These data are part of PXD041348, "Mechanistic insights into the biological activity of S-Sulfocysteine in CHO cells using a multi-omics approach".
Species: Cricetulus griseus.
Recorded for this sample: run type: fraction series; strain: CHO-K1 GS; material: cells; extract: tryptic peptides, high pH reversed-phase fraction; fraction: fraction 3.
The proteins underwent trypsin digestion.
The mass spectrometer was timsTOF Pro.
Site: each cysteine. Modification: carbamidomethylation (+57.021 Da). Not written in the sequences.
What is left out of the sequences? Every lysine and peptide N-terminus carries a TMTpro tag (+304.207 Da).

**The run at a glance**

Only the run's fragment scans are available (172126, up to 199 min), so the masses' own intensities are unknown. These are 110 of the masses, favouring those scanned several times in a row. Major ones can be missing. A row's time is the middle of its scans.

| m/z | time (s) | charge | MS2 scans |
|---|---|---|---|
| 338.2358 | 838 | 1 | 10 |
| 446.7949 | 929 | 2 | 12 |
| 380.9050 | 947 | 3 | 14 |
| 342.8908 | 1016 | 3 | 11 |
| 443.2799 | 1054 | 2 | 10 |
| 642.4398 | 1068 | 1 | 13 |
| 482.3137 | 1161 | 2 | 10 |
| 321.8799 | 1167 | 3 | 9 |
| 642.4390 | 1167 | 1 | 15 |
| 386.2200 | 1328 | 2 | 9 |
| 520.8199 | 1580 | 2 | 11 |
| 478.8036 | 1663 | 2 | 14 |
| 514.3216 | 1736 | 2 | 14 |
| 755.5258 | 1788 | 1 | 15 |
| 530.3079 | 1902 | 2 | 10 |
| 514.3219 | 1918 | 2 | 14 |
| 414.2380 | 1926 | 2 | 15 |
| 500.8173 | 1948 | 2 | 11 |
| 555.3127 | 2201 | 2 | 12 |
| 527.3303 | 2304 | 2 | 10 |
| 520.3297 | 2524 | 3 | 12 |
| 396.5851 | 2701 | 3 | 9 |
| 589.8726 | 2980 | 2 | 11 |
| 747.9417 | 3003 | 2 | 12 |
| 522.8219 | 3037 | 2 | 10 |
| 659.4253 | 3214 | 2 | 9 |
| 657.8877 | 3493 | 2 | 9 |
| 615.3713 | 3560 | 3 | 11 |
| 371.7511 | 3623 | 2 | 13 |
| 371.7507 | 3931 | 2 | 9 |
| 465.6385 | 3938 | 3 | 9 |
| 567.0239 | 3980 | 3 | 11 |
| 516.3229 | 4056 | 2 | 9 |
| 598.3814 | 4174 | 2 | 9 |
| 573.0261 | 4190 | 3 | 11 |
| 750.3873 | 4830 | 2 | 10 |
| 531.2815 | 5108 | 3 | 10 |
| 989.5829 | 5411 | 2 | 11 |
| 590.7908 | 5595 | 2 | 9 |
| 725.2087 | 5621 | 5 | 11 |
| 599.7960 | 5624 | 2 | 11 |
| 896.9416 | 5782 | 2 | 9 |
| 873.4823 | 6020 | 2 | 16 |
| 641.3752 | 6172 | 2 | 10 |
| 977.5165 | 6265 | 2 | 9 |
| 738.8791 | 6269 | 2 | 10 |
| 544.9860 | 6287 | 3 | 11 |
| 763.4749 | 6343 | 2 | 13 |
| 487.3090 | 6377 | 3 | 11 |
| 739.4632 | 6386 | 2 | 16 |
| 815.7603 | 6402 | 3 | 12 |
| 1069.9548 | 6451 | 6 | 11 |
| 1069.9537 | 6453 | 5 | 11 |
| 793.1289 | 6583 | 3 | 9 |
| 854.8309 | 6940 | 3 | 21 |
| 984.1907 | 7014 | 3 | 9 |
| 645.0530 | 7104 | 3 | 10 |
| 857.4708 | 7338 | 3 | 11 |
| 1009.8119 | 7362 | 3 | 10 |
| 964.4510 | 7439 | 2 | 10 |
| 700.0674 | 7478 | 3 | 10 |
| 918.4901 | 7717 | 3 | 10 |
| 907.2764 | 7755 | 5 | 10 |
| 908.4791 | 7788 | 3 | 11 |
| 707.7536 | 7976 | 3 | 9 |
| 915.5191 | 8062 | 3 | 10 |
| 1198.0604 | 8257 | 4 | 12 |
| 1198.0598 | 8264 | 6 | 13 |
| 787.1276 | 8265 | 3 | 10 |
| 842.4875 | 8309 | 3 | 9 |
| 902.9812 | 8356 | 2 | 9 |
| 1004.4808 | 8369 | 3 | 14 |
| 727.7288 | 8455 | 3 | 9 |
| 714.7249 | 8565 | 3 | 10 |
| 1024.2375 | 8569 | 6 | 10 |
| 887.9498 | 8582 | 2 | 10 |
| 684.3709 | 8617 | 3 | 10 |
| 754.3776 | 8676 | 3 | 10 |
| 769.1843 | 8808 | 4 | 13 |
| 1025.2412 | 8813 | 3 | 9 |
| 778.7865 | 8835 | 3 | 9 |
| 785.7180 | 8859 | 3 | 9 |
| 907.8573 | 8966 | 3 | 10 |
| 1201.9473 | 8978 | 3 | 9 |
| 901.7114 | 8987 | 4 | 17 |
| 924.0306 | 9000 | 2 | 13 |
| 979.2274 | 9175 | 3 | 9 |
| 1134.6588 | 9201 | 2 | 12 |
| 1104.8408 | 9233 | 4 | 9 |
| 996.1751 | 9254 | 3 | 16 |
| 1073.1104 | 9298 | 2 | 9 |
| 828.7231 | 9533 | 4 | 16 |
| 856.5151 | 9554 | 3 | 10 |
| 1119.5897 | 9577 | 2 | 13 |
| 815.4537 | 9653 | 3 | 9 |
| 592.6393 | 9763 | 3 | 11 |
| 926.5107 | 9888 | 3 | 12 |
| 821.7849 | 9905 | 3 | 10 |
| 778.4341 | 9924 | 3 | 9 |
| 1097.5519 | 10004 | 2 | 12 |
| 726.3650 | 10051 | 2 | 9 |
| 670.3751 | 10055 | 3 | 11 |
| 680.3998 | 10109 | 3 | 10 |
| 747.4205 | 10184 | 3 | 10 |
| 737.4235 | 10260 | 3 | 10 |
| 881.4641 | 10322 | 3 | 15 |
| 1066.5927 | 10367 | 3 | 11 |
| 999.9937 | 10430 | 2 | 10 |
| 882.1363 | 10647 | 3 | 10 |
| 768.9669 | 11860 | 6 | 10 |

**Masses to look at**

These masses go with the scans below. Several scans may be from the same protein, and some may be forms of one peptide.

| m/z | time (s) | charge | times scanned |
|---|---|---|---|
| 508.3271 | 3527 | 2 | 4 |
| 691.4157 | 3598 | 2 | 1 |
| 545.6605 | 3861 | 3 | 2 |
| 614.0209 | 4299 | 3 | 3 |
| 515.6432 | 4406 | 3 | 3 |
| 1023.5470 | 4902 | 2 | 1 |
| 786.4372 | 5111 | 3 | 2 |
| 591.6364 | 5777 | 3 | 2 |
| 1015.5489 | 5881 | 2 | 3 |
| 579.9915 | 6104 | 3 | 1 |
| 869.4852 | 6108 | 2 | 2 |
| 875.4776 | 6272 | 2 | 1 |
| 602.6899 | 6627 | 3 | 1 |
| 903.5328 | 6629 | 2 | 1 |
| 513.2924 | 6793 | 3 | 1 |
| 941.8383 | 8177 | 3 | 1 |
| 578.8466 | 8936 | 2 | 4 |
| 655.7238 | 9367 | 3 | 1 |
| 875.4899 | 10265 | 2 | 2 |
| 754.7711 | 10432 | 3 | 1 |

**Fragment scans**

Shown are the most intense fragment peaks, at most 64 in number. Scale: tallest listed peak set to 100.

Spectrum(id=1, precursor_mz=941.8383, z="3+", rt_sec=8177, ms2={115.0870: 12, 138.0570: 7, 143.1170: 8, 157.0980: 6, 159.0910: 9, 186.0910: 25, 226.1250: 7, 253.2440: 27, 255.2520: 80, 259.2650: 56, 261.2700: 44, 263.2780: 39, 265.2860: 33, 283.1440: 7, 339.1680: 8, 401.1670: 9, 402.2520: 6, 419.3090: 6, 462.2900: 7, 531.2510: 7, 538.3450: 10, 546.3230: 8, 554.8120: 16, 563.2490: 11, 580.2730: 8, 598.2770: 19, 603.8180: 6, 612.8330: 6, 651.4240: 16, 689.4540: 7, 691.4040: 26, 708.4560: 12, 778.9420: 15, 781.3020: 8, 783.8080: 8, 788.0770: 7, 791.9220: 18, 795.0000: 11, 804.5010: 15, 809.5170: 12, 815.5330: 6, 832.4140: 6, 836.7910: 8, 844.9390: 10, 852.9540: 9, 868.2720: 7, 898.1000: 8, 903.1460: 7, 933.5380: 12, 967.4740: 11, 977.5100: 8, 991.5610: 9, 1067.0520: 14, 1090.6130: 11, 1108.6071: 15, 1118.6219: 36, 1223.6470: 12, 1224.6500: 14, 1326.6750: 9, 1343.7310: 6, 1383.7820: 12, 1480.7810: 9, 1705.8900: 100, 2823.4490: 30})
Likeliest peptide: ISWLEGQPQGTVDPSDTGLSK (prob. 0.99)
Annotation:
159.09,imm W
401.17,internal-PSDT
538.35,y2
554.81,y8(2+)
603.82,y9-NH3(2+)
651.42,y3
691.40,b3
708.46,y4
804.50,b4
809.52,y5
844.94,y14-NH3(2+)
933.54,b5
1067.05,y18(2+)
1090.61,y8-H2O
1108.61,y8
1118.62,b7
1223.65,y9
1224.65,y9+i
1343.73,b9
1480.78,y12
1705.89,y14

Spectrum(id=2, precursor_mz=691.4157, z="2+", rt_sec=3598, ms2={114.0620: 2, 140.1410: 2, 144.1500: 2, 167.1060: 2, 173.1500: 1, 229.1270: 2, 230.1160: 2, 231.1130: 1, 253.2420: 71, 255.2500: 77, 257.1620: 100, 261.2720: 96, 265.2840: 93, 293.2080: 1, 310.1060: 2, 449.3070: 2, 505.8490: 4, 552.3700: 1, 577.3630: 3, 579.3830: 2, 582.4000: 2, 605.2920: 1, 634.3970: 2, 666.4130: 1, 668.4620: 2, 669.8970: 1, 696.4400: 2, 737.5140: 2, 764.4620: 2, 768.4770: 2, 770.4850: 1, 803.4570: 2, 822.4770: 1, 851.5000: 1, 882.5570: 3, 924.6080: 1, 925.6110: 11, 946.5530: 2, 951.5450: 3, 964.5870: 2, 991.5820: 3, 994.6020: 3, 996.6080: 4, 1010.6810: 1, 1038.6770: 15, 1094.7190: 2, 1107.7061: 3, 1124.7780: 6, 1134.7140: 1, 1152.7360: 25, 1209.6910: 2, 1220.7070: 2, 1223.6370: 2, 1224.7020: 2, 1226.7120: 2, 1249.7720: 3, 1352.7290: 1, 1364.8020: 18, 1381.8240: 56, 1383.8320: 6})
Likeliest peptide: KSTLNPN (prob. 0.50); else something else (prob. 0.50)
Annotation:
230.12,y2
737.51,b1
925.61,b3
1038.68,b4
1134.71,b5-H2O
1152.74,b5
1249.77,b6

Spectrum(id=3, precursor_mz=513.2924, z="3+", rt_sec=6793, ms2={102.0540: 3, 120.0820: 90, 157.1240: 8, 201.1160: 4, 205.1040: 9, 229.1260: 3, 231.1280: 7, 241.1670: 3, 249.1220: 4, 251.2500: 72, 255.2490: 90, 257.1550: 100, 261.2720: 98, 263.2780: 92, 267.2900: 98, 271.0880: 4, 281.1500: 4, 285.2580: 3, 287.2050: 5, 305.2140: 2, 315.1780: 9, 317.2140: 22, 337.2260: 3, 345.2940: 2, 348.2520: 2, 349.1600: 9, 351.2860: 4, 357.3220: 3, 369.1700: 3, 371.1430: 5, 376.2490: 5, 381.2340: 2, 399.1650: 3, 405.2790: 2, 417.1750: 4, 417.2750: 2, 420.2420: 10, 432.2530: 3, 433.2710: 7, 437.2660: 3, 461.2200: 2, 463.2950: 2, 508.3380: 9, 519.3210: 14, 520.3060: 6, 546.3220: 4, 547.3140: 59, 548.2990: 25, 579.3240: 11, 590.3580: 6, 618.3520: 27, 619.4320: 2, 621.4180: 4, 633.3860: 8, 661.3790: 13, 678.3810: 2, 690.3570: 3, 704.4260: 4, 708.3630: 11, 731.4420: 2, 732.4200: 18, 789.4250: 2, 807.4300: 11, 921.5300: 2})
Likeliest peptide: AGNAIVEFASVR (prob. 0.99)
Annotation:
102.05,imm E
120.08,imm F
305.21,whole tag
348.25,a1
376.25,b1
405.28,a2
432.25,y4
433.27,b2
519.32,a3
547.31,b3
579.32,y5
590.36,a4
618.35,b4
690.36,y6-H2O
708.36,y6
731.44,b5
789.43,y7-H2O
807.43,y7

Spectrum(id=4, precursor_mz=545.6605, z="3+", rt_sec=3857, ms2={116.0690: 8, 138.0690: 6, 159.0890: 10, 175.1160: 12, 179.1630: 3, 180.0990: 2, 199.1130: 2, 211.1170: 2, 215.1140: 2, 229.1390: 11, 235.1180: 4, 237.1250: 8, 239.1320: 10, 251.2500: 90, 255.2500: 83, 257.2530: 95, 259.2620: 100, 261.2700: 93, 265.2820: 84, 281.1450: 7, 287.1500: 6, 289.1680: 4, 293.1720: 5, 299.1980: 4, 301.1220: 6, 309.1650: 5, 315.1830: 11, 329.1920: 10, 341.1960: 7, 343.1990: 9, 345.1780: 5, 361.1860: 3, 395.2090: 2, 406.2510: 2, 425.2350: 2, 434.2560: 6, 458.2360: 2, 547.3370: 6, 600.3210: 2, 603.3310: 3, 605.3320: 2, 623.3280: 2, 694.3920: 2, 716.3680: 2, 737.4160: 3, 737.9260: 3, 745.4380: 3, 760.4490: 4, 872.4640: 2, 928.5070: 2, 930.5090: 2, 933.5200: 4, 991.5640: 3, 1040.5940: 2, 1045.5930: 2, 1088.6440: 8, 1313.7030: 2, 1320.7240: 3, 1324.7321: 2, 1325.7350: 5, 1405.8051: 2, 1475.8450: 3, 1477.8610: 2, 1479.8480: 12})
Likeliest peptide: ELPTKEPGR (prob. 0.90)
Annotation:
175.12,y1
215.11,y2-NH3
329.19,y3
434.26,b1
458.24,y4
547.34,b2
745.44,b4
1088.64,y7

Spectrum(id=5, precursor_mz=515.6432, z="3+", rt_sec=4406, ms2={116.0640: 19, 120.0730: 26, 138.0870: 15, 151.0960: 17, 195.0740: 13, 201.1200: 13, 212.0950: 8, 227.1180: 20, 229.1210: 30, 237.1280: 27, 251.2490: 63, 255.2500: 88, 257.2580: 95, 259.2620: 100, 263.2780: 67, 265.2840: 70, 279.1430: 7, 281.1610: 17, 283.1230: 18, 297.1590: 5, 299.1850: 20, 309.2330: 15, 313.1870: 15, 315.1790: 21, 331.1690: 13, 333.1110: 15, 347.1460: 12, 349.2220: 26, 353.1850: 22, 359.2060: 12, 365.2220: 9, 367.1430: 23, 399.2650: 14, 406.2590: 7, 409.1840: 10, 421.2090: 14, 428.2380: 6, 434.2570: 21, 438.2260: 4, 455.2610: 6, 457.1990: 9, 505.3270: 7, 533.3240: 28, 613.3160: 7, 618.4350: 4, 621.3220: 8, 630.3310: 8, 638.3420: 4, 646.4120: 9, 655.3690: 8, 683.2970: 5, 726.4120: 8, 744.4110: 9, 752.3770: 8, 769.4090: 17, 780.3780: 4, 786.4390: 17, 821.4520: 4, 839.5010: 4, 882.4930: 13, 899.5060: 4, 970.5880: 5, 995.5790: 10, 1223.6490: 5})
Likeliest peptide: EVLINNINRR (prob. 0.90)
Annotation:
406.26,a1
428.24,y3-NH3
434.26,b1
505.33,a2
533.32,b2
646.41,b3
655.37,y5-NH3
769.41,y6-NH3
786.44,y6
882.49,y7-NH3
899.51,y7
995.58,y8-NH3

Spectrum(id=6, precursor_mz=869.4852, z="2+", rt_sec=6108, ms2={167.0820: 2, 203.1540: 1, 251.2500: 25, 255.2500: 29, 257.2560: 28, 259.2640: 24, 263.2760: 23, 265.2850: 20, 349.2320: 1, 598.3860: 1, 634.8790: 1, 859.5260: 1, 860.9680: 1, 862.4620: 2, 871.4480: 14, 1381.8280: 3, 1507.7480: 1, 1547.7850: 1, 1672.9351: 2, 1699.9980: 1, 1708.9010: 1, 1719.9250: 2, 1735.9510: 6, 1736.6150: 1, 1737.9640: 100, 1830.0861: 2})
Likeliest peptide: NGTTYEGIFK (prob. 0.60); else something else (prob. 0.40)
Annotation:
598.39,y2
860.97,precursor-NH3(2+)
1737.96,precursor

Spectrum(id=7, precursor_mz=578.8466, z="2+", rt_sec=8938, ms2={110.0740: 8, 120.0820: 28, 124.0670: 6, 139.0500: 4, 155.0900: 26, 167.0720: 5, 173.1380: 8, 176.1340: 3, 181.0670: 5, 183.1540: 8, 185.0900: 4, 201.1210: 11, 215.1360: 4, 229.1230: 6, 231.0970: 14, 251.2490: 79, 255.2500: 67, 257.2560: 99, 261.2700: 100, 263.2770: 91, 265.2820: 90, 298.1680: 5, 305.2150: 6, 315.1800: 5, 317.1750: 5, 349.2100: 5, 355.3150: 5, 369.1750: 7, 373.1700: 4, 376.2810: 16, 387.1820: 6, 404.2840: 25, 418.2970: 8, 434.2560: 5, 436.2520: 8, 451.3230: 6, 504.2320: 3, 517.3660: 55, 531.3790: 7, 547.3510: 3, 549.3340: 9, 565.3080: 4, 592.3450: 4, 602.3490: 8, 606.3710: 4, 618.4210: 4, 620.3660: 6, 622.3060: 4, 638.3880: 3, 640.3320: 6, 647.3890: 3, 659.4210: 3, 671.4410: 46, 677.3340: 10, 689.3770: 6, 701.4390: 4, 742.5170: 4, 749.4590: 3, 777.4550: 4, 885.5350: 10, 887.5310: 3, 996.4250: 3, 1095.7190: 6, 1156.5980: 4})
Likeliest peptide: unassigned

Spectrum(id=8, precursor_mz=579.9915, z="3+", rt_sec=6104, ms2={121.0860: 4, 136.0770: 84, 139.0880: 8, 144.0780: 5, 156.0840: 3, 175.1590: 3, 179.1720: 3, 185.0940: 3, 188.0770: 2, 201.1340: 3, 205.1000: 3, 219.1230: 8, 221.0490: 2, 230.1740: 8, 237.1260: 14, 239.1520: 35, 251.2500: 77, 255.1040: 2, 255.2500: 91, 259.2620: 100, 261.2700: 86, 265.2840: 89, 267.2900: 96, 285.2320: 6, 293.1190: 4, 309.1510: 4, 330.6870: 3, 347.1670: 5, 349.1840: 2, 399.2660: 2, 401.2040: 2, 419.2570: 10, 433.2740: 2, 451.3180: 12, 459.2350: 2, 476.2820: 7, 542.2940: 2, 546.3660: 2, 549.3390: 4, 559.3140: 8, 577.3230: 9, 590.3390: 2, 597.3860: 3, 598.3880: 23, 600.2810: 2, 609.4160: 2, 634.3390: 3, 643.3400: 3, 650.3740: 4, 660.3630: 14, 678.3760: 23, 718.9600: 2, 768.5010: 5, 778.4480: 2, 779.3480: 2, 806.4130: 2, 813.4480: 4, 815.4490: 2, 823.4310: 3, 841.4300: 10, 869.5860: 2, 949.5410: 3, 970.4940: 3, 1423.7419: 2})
Likeliest peptide: NGTTYEGIFK (prob. 0.99)
Annotation:
136.08,imm Y
419.26,b1
451.32,y1
476.28,b2
549.34,a3
559.31,b3-H2O
577.32,b3
598.39,y2
660.36,y9(2+)
678.38,b4
768.50,y4
813.45,a5
823.43,b5-H2O
841.43,b5
970.49,b6

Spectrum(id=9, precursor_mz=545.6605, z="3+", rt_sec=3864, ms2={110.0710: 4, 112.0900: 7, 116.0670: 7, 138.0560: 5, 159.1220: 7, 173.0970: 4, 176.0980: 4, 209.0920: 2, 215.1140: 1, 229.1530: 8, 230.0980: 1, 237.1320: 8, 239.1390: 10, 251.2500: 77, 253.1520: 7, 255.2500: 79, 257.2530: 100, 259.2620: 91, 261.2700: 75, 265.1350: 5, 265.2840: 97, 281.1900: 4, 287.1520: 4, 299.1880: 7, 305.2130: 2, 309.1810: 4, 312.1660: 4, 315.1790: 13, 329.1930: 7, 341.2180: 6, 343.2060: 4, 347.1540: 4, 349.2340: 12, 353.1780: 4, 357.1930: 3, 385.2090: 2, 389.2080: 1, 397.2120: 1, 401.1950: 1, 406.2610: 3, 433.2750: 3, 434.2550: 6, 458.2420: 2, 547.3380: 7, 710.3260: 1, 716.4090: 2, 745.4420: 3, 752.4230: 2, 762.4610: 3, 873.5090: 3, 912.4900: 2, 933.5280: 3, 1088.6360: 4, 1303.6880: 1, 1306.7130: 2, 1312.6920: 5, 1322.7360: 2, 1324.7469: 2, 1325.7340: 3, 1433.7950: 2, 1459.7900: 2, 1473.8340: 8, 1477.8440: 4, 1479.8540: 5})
The same precursor as scan 4 and at about the same time. Recurring here: that scan's b1, b2, b4, y3, y4 and y7.
Likeliest peptide: ELPTKEPGR (prob. 0.90)
Annotation:
215.11,y2-NH3
305.21,whole tag
312.17,y3-NH3
329.19,y3
406.26,a1
434.26,b1
458.24,y4
547.34,b2
745.44,b4
873.51,y5-NH3
1088.64,y7

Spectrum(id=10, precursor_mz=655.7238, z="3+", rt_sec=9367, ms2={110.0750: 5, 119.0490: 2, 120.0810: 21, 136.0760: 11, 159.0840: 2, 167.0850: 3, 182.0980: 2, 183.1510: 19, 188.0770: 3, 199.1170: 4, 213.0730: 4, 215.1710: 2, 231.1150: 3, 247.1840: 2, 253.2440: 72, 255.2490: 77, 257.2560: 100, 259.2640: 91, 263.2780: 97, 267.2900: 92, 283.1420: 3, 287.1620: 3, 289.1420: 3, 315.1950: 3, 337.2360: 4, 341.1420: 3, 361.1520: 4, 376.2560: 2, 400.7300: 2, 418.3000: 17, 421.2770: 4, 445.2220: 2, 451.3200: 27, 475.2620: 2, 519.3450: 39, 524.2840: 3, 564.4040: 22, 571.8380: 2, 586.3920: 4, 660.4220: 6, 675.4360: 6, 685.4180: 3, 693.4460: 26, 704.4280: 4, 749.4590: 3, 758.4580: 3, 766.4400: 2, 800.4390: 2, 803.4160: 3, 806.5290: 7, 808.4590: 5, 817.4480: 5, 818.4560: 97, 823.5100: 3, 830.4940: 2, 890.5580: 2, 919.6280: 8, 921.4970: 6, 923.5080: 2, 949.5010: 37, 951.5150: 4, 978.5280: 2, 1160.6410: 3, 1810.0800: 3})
Likeliest peptide: LTPSDMPLLELK (prob. 0.99)
Annotation:
418.30,b1
451.32,y1
519.35,b2
564.40,y2
675.44,y3-H2O
685.42,b4-H2O
693.45,y3
800.44,b5-H2O
806.53,y4
818.46,b5
919.63,y5
921.50,a6
949.50,b6

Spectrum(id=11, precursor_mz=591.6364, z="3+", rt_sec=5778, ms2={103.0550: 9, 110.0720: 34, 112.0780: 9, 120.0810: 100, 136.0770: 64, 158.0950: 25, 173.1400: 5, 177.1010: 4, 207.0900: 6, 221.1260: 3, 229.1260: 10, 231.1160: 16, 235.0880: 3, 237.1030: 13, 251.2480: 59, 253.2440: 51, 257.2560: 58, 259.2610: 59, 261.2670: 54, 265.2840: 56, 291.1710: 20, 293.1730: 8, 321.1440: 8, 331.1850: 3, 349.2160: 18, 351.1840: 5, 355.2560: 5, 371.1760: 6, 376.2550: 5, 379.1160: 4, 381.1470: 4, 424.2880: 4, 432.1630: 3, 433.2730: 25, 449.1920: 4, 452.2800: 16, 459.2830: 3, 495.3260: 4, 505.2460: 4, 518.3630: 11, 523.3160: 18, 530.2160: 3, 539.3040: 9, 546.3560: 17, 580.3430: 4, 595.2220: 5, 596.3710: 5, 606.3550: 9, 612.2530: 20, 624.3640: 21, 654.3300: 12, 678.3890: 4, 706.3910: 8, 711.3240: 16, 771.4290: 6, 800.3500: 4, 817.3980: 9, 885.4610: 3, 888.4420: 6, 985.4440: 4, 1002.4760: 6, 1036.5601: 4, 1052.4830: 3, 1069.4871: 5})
Likeliest peptide: FATFNAYDNHLR (prob. 0.99)
Annotation:
110.07,imm H
120.08,imm F
136.08,imm Y
158.10,y1-NH3
424.29,a1
452.28,b1
495.33,a2
523.32,b2
539.30,y4
596.37,a3
606.36,b3-H2O
624.36,b3
654.33,y5
771.43,b4
817.40,y6
888.44,y7
985.44,y8-NH3
1002.48,y8

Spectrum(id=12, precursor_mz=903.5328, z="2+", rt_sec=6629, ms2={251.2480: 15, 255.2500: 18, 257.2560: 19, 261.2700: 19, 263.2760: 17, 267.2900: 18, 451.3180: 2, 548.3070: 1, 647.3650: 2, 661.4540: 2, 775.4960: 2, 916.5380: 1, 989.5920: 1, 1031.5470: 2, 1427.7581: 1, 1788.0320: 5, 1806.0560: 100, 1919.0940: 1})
Likeliest peptide: NEVGLVDNPLK (prob. 0.90)
Annotation:
451.32,y1
647.37,b3
661.45,y3
775.50,y4
916.54,b6
989.59,y6
1806.06,precursor

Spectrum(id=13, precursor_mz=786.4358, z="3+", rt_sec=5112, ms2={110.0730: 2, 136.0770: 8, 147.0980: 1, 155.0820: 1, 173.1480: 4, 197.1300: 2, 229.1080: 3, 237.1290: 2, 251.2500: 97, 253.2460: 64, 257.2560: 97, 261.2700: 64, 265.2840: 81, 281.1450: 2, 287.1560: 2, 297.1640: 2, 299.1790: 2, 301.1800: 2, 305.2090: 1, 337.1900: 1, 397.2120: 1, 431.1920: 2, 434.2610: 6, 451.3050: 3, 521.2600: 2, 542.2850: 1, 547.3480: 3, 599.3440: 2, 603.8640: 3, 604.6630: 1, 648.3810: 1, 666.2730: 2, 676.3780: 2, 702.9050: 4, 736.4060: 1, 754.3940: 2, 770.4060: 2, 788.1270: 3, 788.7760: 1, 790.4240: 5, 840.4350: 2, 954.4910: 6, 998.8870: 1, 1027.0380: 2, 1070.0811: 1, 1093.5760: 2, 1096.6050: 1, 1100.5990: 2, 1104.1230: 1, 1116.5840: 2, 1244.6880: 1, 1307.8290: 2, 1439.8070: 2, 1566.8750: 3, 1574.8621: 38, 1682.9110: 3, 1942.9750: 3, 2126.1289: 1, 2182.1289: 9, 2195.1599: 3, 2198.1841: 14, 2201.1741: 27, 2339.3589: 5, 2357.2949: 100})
Likeliest peptide: EIENYPTCYKK (prob. 0.90)
Annotation:
136.08,imm Y
434.26,b1
547.35,b2
603.86,y4(2+)
648.38,a3
676.38,b3
702.91,y6(2+)
790.42,b4
2357.29,precursor

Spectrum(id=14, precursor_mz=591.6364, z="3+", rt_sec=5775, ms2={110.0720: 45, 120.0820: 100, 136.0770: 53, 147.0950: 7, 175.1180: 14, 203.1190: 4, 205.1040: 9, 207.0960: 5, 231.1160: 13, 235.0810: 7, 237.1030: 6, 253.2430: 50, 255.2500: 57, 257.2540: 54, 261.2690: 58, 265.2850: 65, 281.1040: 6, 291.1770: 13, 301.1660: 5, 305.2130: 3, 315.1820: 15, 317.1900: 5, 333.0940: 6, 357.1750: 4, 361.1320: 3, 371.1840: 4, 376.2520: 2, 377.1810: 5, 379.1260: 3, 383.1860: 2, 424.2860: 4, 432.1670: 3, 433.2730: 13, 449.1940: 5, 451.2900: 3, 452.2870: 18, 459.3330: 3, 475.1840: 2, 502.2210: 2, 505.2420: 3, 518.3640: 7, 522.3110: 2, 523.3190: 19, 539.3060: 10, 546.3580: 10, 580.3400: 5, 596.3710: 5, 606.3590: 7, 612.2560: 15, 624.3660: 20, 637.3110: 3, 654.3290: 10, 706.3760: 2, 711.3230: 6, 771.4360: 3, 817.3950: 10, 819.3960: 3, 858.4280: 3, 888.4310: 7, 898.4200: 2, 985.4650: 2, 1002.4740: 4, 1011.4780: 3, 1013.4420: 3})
The same precursor as scan 11 and at about the same time. The peaks in common include scan 11's b2, b3, b4, y4, y5, y6, y7 and y8.
Likeliest peptide: FATFNAYDNHLR (prob. 0.99)
Annotation:
110.07,imm H
120.08,imm F
136.08,imm Y
175.12,y1
305.21,whole tag
424.29,a1
452.29,b1
523.32,b2
539.31,y4
596.37,a3
606.36,b3-H2O
624.37,b3
637.31,y5-NH3
654.33,y5
771.44,b4
817.40,y6
888.43,y7
1002.47,y8

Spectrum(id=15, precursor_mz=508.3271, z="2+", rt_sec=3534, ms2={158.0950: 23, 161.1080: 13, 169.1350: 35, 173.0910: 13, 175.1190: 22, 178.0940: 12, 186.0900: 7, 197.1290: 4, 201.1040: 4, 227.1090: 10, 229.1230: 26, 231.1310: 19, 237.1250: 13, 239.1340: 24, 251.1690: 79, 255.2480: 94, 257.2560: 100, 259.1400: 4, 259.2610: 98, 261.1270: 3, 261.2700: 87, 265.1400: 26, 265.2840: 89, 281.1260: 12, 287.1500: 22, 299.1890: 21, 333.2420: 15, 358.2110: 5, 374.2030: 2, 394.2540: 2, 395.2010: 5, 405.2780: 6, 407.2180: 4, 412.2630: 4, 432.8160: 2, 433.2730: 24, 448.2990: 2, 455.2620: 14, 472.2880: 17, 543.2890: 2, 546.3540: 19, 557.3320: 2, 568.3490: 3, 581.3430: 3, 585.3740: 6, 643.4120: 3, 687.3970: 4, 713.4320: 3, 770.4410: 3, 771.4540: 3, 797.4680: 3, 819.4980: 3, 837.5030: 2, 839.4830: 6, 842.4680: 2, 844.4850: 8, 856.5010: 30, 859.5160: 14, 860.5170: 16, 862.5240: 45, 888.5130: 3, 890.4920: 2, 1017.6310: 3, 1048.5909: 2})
Likeliest peptide: unknown

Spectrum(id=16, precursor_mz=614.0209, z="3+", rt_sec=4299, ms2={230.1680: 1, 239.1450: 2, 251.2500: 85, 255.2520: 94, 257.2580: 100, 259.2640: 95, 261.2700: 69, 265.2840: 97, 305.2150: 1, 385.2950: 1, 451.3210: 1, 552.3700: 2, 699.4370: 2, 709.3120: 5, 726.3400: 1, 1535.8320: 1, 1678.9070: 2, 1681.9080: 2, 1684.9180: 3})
Likeliest peptide: CEDKFTK (prob. 0.90)
Annotation:
305.22,whole tag
451.32,y1
552.37,y2
699.44,y3
709.31,b3

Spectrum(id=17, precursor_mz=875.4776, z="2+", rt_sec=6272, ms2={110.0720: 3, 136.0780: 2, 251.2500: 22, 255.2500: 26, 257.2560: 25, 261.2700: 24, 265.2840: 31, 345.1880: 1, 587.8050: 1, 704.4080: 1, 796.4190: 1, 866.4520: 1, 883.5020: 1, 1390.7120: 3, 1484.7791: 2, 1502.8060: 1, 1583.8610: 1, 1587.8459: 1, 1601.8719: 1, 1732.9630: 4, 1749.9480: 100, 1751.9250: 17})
Likeliest peptide: AYEQAGMMLK (prob. 0.60); else something else (prob. 0.40)
Annotation:
136.08,imm Y
796.42,b4
883.50,y5
1749.95,precursor

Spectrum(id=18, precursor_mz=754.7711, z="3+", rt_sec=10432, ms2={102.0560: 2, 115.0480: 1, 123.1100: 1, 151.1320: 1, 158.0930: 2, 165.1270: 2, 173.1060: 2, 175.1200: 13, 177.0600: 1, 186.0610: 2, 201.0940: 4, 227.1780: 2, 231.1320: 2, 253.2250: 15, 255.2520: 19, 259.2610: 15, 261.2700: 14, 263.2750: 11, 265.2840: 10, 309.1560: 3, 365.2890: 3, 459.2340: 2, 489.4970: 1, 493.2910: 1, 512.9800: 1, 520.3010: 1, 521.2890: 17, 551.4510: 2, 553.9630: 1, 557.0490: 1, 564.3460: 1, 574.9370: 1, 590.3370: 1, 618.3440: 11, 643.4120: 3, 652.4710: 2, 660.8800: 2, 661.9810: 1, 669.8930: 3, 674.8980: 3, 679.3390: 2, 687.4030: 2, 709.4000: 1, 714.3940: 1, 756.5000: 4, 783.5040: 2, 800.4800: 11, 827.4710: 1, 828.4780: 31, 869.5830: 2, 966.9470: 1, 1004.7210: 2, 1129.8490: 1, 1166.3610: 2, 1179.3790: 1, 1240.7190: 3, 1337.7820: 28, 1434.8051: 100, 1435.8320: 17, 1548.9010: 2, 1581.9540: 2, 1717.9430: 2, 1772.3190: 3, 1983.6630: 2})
Likeliest peptide: SEPPLPPGGQELLELLLR (prob. 0.99)
Annotation:
102.06,imm E
158.09,y1-NH3
175.12,y1
309.16,internal-PPGG
493.29,a2
521.29,b2
590.34,a3
618.34,b3
643.41,y5
660.88,y12-NH3(2+)
709.40,y13-NH3(2+)
756.50,y6
800.48,a5
828.48,b5
869.58,y7
1240.72,y11
1337.78,y12

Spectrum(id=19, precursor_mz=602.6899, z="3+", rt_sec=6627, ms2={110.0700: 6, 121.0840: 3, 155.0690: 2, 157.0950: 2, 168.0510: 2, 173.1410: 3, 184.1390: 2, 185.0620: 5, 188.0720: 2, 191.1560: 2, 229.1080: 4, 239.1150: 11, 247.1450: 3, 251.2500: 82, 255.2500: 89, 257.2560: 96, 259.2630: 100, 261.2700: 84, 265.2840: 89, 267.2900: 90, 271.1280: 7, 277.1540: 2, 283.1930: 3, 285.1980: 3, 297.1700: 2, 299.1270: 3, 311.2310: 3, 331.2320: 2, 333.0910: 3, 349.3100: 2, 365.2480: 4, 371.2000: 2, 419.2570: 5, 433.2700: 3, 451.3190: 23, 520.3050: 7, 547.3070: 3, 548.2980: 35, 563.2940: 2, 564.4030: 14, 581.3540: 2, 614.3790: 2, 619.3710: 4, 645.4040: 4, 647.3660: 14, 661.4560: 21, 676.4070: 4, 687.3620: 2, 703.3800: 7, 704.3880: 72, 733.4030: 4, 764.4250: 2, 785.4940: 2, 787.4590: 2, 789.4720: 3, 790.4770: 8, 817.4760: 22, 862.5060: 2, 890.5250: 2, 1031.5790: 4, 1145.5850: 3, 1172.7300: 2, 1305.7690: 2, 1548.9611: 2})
The same neutral mass as scan 12, at another charge and at about the same time. Recurring here: that scan's b3, y1 and y3.
Likeliest peptide: NEVGLVDNPLK (prob. 0.99)
Annotation:
331.23,y3(2+)
419.26,b1
451.32,y1
520.31,a2
548.30,b2
564.40,y2
619.37,a3
647.37,b3
661.46,y3
687.36,b4-NH3
704.39,b4
789.47,a5
817.48,b5
890.53,y5

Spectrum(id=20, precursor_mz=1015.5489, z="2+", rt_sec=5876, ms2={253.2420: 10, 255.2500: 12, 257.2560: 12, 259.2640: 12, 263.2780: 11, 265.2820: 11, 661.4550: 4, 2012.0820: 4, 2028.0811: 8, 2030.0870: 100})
Likeliest peptide: AGLNCSTETMPIK (prob. 0.60); else something else (prob. 0.40)
Annotation:
661.46,y3
2030.09,precursor

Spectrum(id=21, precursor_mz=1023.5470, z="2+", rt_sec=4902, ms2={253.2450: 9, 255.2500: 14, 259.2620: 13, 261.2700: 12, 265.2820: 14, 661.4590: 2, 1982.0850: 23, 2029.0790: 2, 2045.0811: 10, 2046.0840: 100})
Likeliest peptide: AGLNCSTETM(ox)PIK (prob. 0.60); else something else (prob. 0.40)
Annotation:
661.46,y3
2046.08,precursor

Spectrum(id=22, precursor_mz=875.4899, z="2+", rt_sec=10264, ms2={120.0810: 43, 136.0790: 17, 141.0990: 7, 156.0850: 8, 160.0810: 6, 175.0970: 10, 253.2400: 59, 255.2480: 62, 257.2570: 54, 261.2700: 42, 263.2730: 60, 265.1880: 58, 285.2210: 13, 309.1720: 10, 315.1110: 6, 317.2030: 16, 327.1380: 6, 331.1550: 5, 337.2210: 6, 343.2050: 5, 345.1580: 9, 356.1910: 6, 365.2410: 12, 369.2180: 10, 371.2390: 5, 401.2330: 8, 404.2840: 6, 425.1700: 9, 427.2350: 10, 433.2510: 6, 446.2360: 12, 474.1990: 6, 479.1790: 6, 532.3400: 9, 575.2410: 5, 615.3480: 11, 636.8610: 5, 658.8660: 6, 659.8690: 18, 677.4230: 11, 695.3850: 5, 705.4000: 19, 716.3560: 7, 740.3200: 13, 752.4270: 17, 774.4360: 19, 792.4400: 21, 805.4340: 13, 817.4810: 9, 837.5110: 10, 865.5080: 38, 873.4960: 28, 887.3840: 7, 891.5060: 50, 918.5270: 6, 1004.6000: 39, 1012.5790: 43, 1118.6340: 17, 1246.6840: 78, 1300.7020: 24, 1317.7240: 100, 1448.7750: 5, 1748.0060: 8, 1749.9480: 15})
Likeliest peptide: TEGLSVLNQAMAVI (prob. 0.99)
Annotation:
356.19,internal-LNQ
433.25,y4
705.40,b4
774.44,b5-H2O
792.44,b5
873.50,b6-H2O
891.51,b6
1004.60,b7
1118.63,b8
1246.68,b9
1300.70,b10-NH3
1317.72,b10
1448.78,b11

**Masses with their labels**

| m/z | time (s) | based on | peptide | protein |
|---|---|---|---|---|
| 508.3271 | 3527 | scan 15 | unassigned | - |
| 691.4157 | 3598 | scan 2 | KSTLNPN (only a guess) | Ataxin 2-like (A0A8C2MF05), if the peptide is right |
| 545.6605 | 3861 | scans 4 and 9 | ELPTKEPGR | Ataxin 2-like (A0A8C2MF05) |
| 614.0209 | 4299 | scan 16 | CEDKFTK | Eif2s1 |
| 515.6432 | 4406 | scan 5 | EVLINNINRR | Eif2s1 |
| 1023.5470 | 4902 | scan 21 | AGLNCSTETM(ox)PIK (uncertain) | Eif2s1, if the peptide is right |
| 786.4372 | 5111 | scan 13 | EIENYPTCYKK | Napg |
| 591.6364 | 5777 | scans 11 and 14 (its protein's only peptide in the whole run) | FATFNAYDNHLR | Cytoplasmic 60S subunit biogenesis factor ZNF622 (A0A061IK39) (rests on one peptide) |
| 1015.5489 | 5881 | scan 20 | AGLNCSTETMPIK (uncertain) | Eif2s1, if the peptide is right |
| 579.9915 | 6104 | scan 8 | NGTTYEGIFK | Ataxin 2-like (A0A8C2MF05) |
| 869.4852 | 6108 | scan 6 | NGTTYEGIFK (uncertain) | Ataxin 2-like (A0A8C2MF05), if the peptide is right |
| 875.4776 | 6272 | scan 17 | AYEQAGMMLK (uncertain) | Napg, if the peptide is right |
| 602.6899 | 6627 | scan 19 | NEVGLVDNPLK | Dnajc17 |
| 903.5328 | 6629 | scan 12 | NEVGLVDNPLK | Dnajc17 |
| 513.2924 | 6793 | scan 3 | AGNAIVEFASVR | Dnajc17 |
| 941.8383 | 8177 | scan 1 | ISWLEGQPQGTVDPSDTGLSK | Dnajc17 |
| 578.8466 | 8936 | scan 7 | unassigned | - |
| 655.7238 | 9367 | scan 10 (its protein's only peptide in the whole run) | LTPSDMPLLELK | Activating signal cointegrator 1 complex subunit 2 isoform 1 (A0A061IQW0) (rests on one peptide) |
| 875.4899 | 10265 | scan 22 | TEGLSVLNQAMAVI | Eif2s1 |
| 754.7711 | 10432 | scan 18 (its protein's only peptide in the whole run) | SEPPLPPGGQELLELLLR | Neurogenic locus notch-like protein 4 (G3HZC0) (rests on one peptide) |

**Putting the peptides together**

- Scans 1, 3, 12 and 19: 3 peptides of DnaJ homolog subfamily C member 17 (Dnajc17, G3HYR8). These scans cover residues 214-225 and 233-264 of its 303 residues.
- Scans 4, 8 and 9: 2 peptides of Ataxin 2-like (A0A8C2MF05). These scans cover residues 139-148 and 505-513 of its 1078 residues. Scans 2 and 6 may belong here too.
- Scans 5, 16 and 22: 3 peptides of Eukaryotic translation initiation factor 2 subunit 1 (Eif2s1, G3H1M4). These scans cover residues 98-104, 174-183 and 245-258 of its 315 residues. Scans 20 and 21 may belong here too.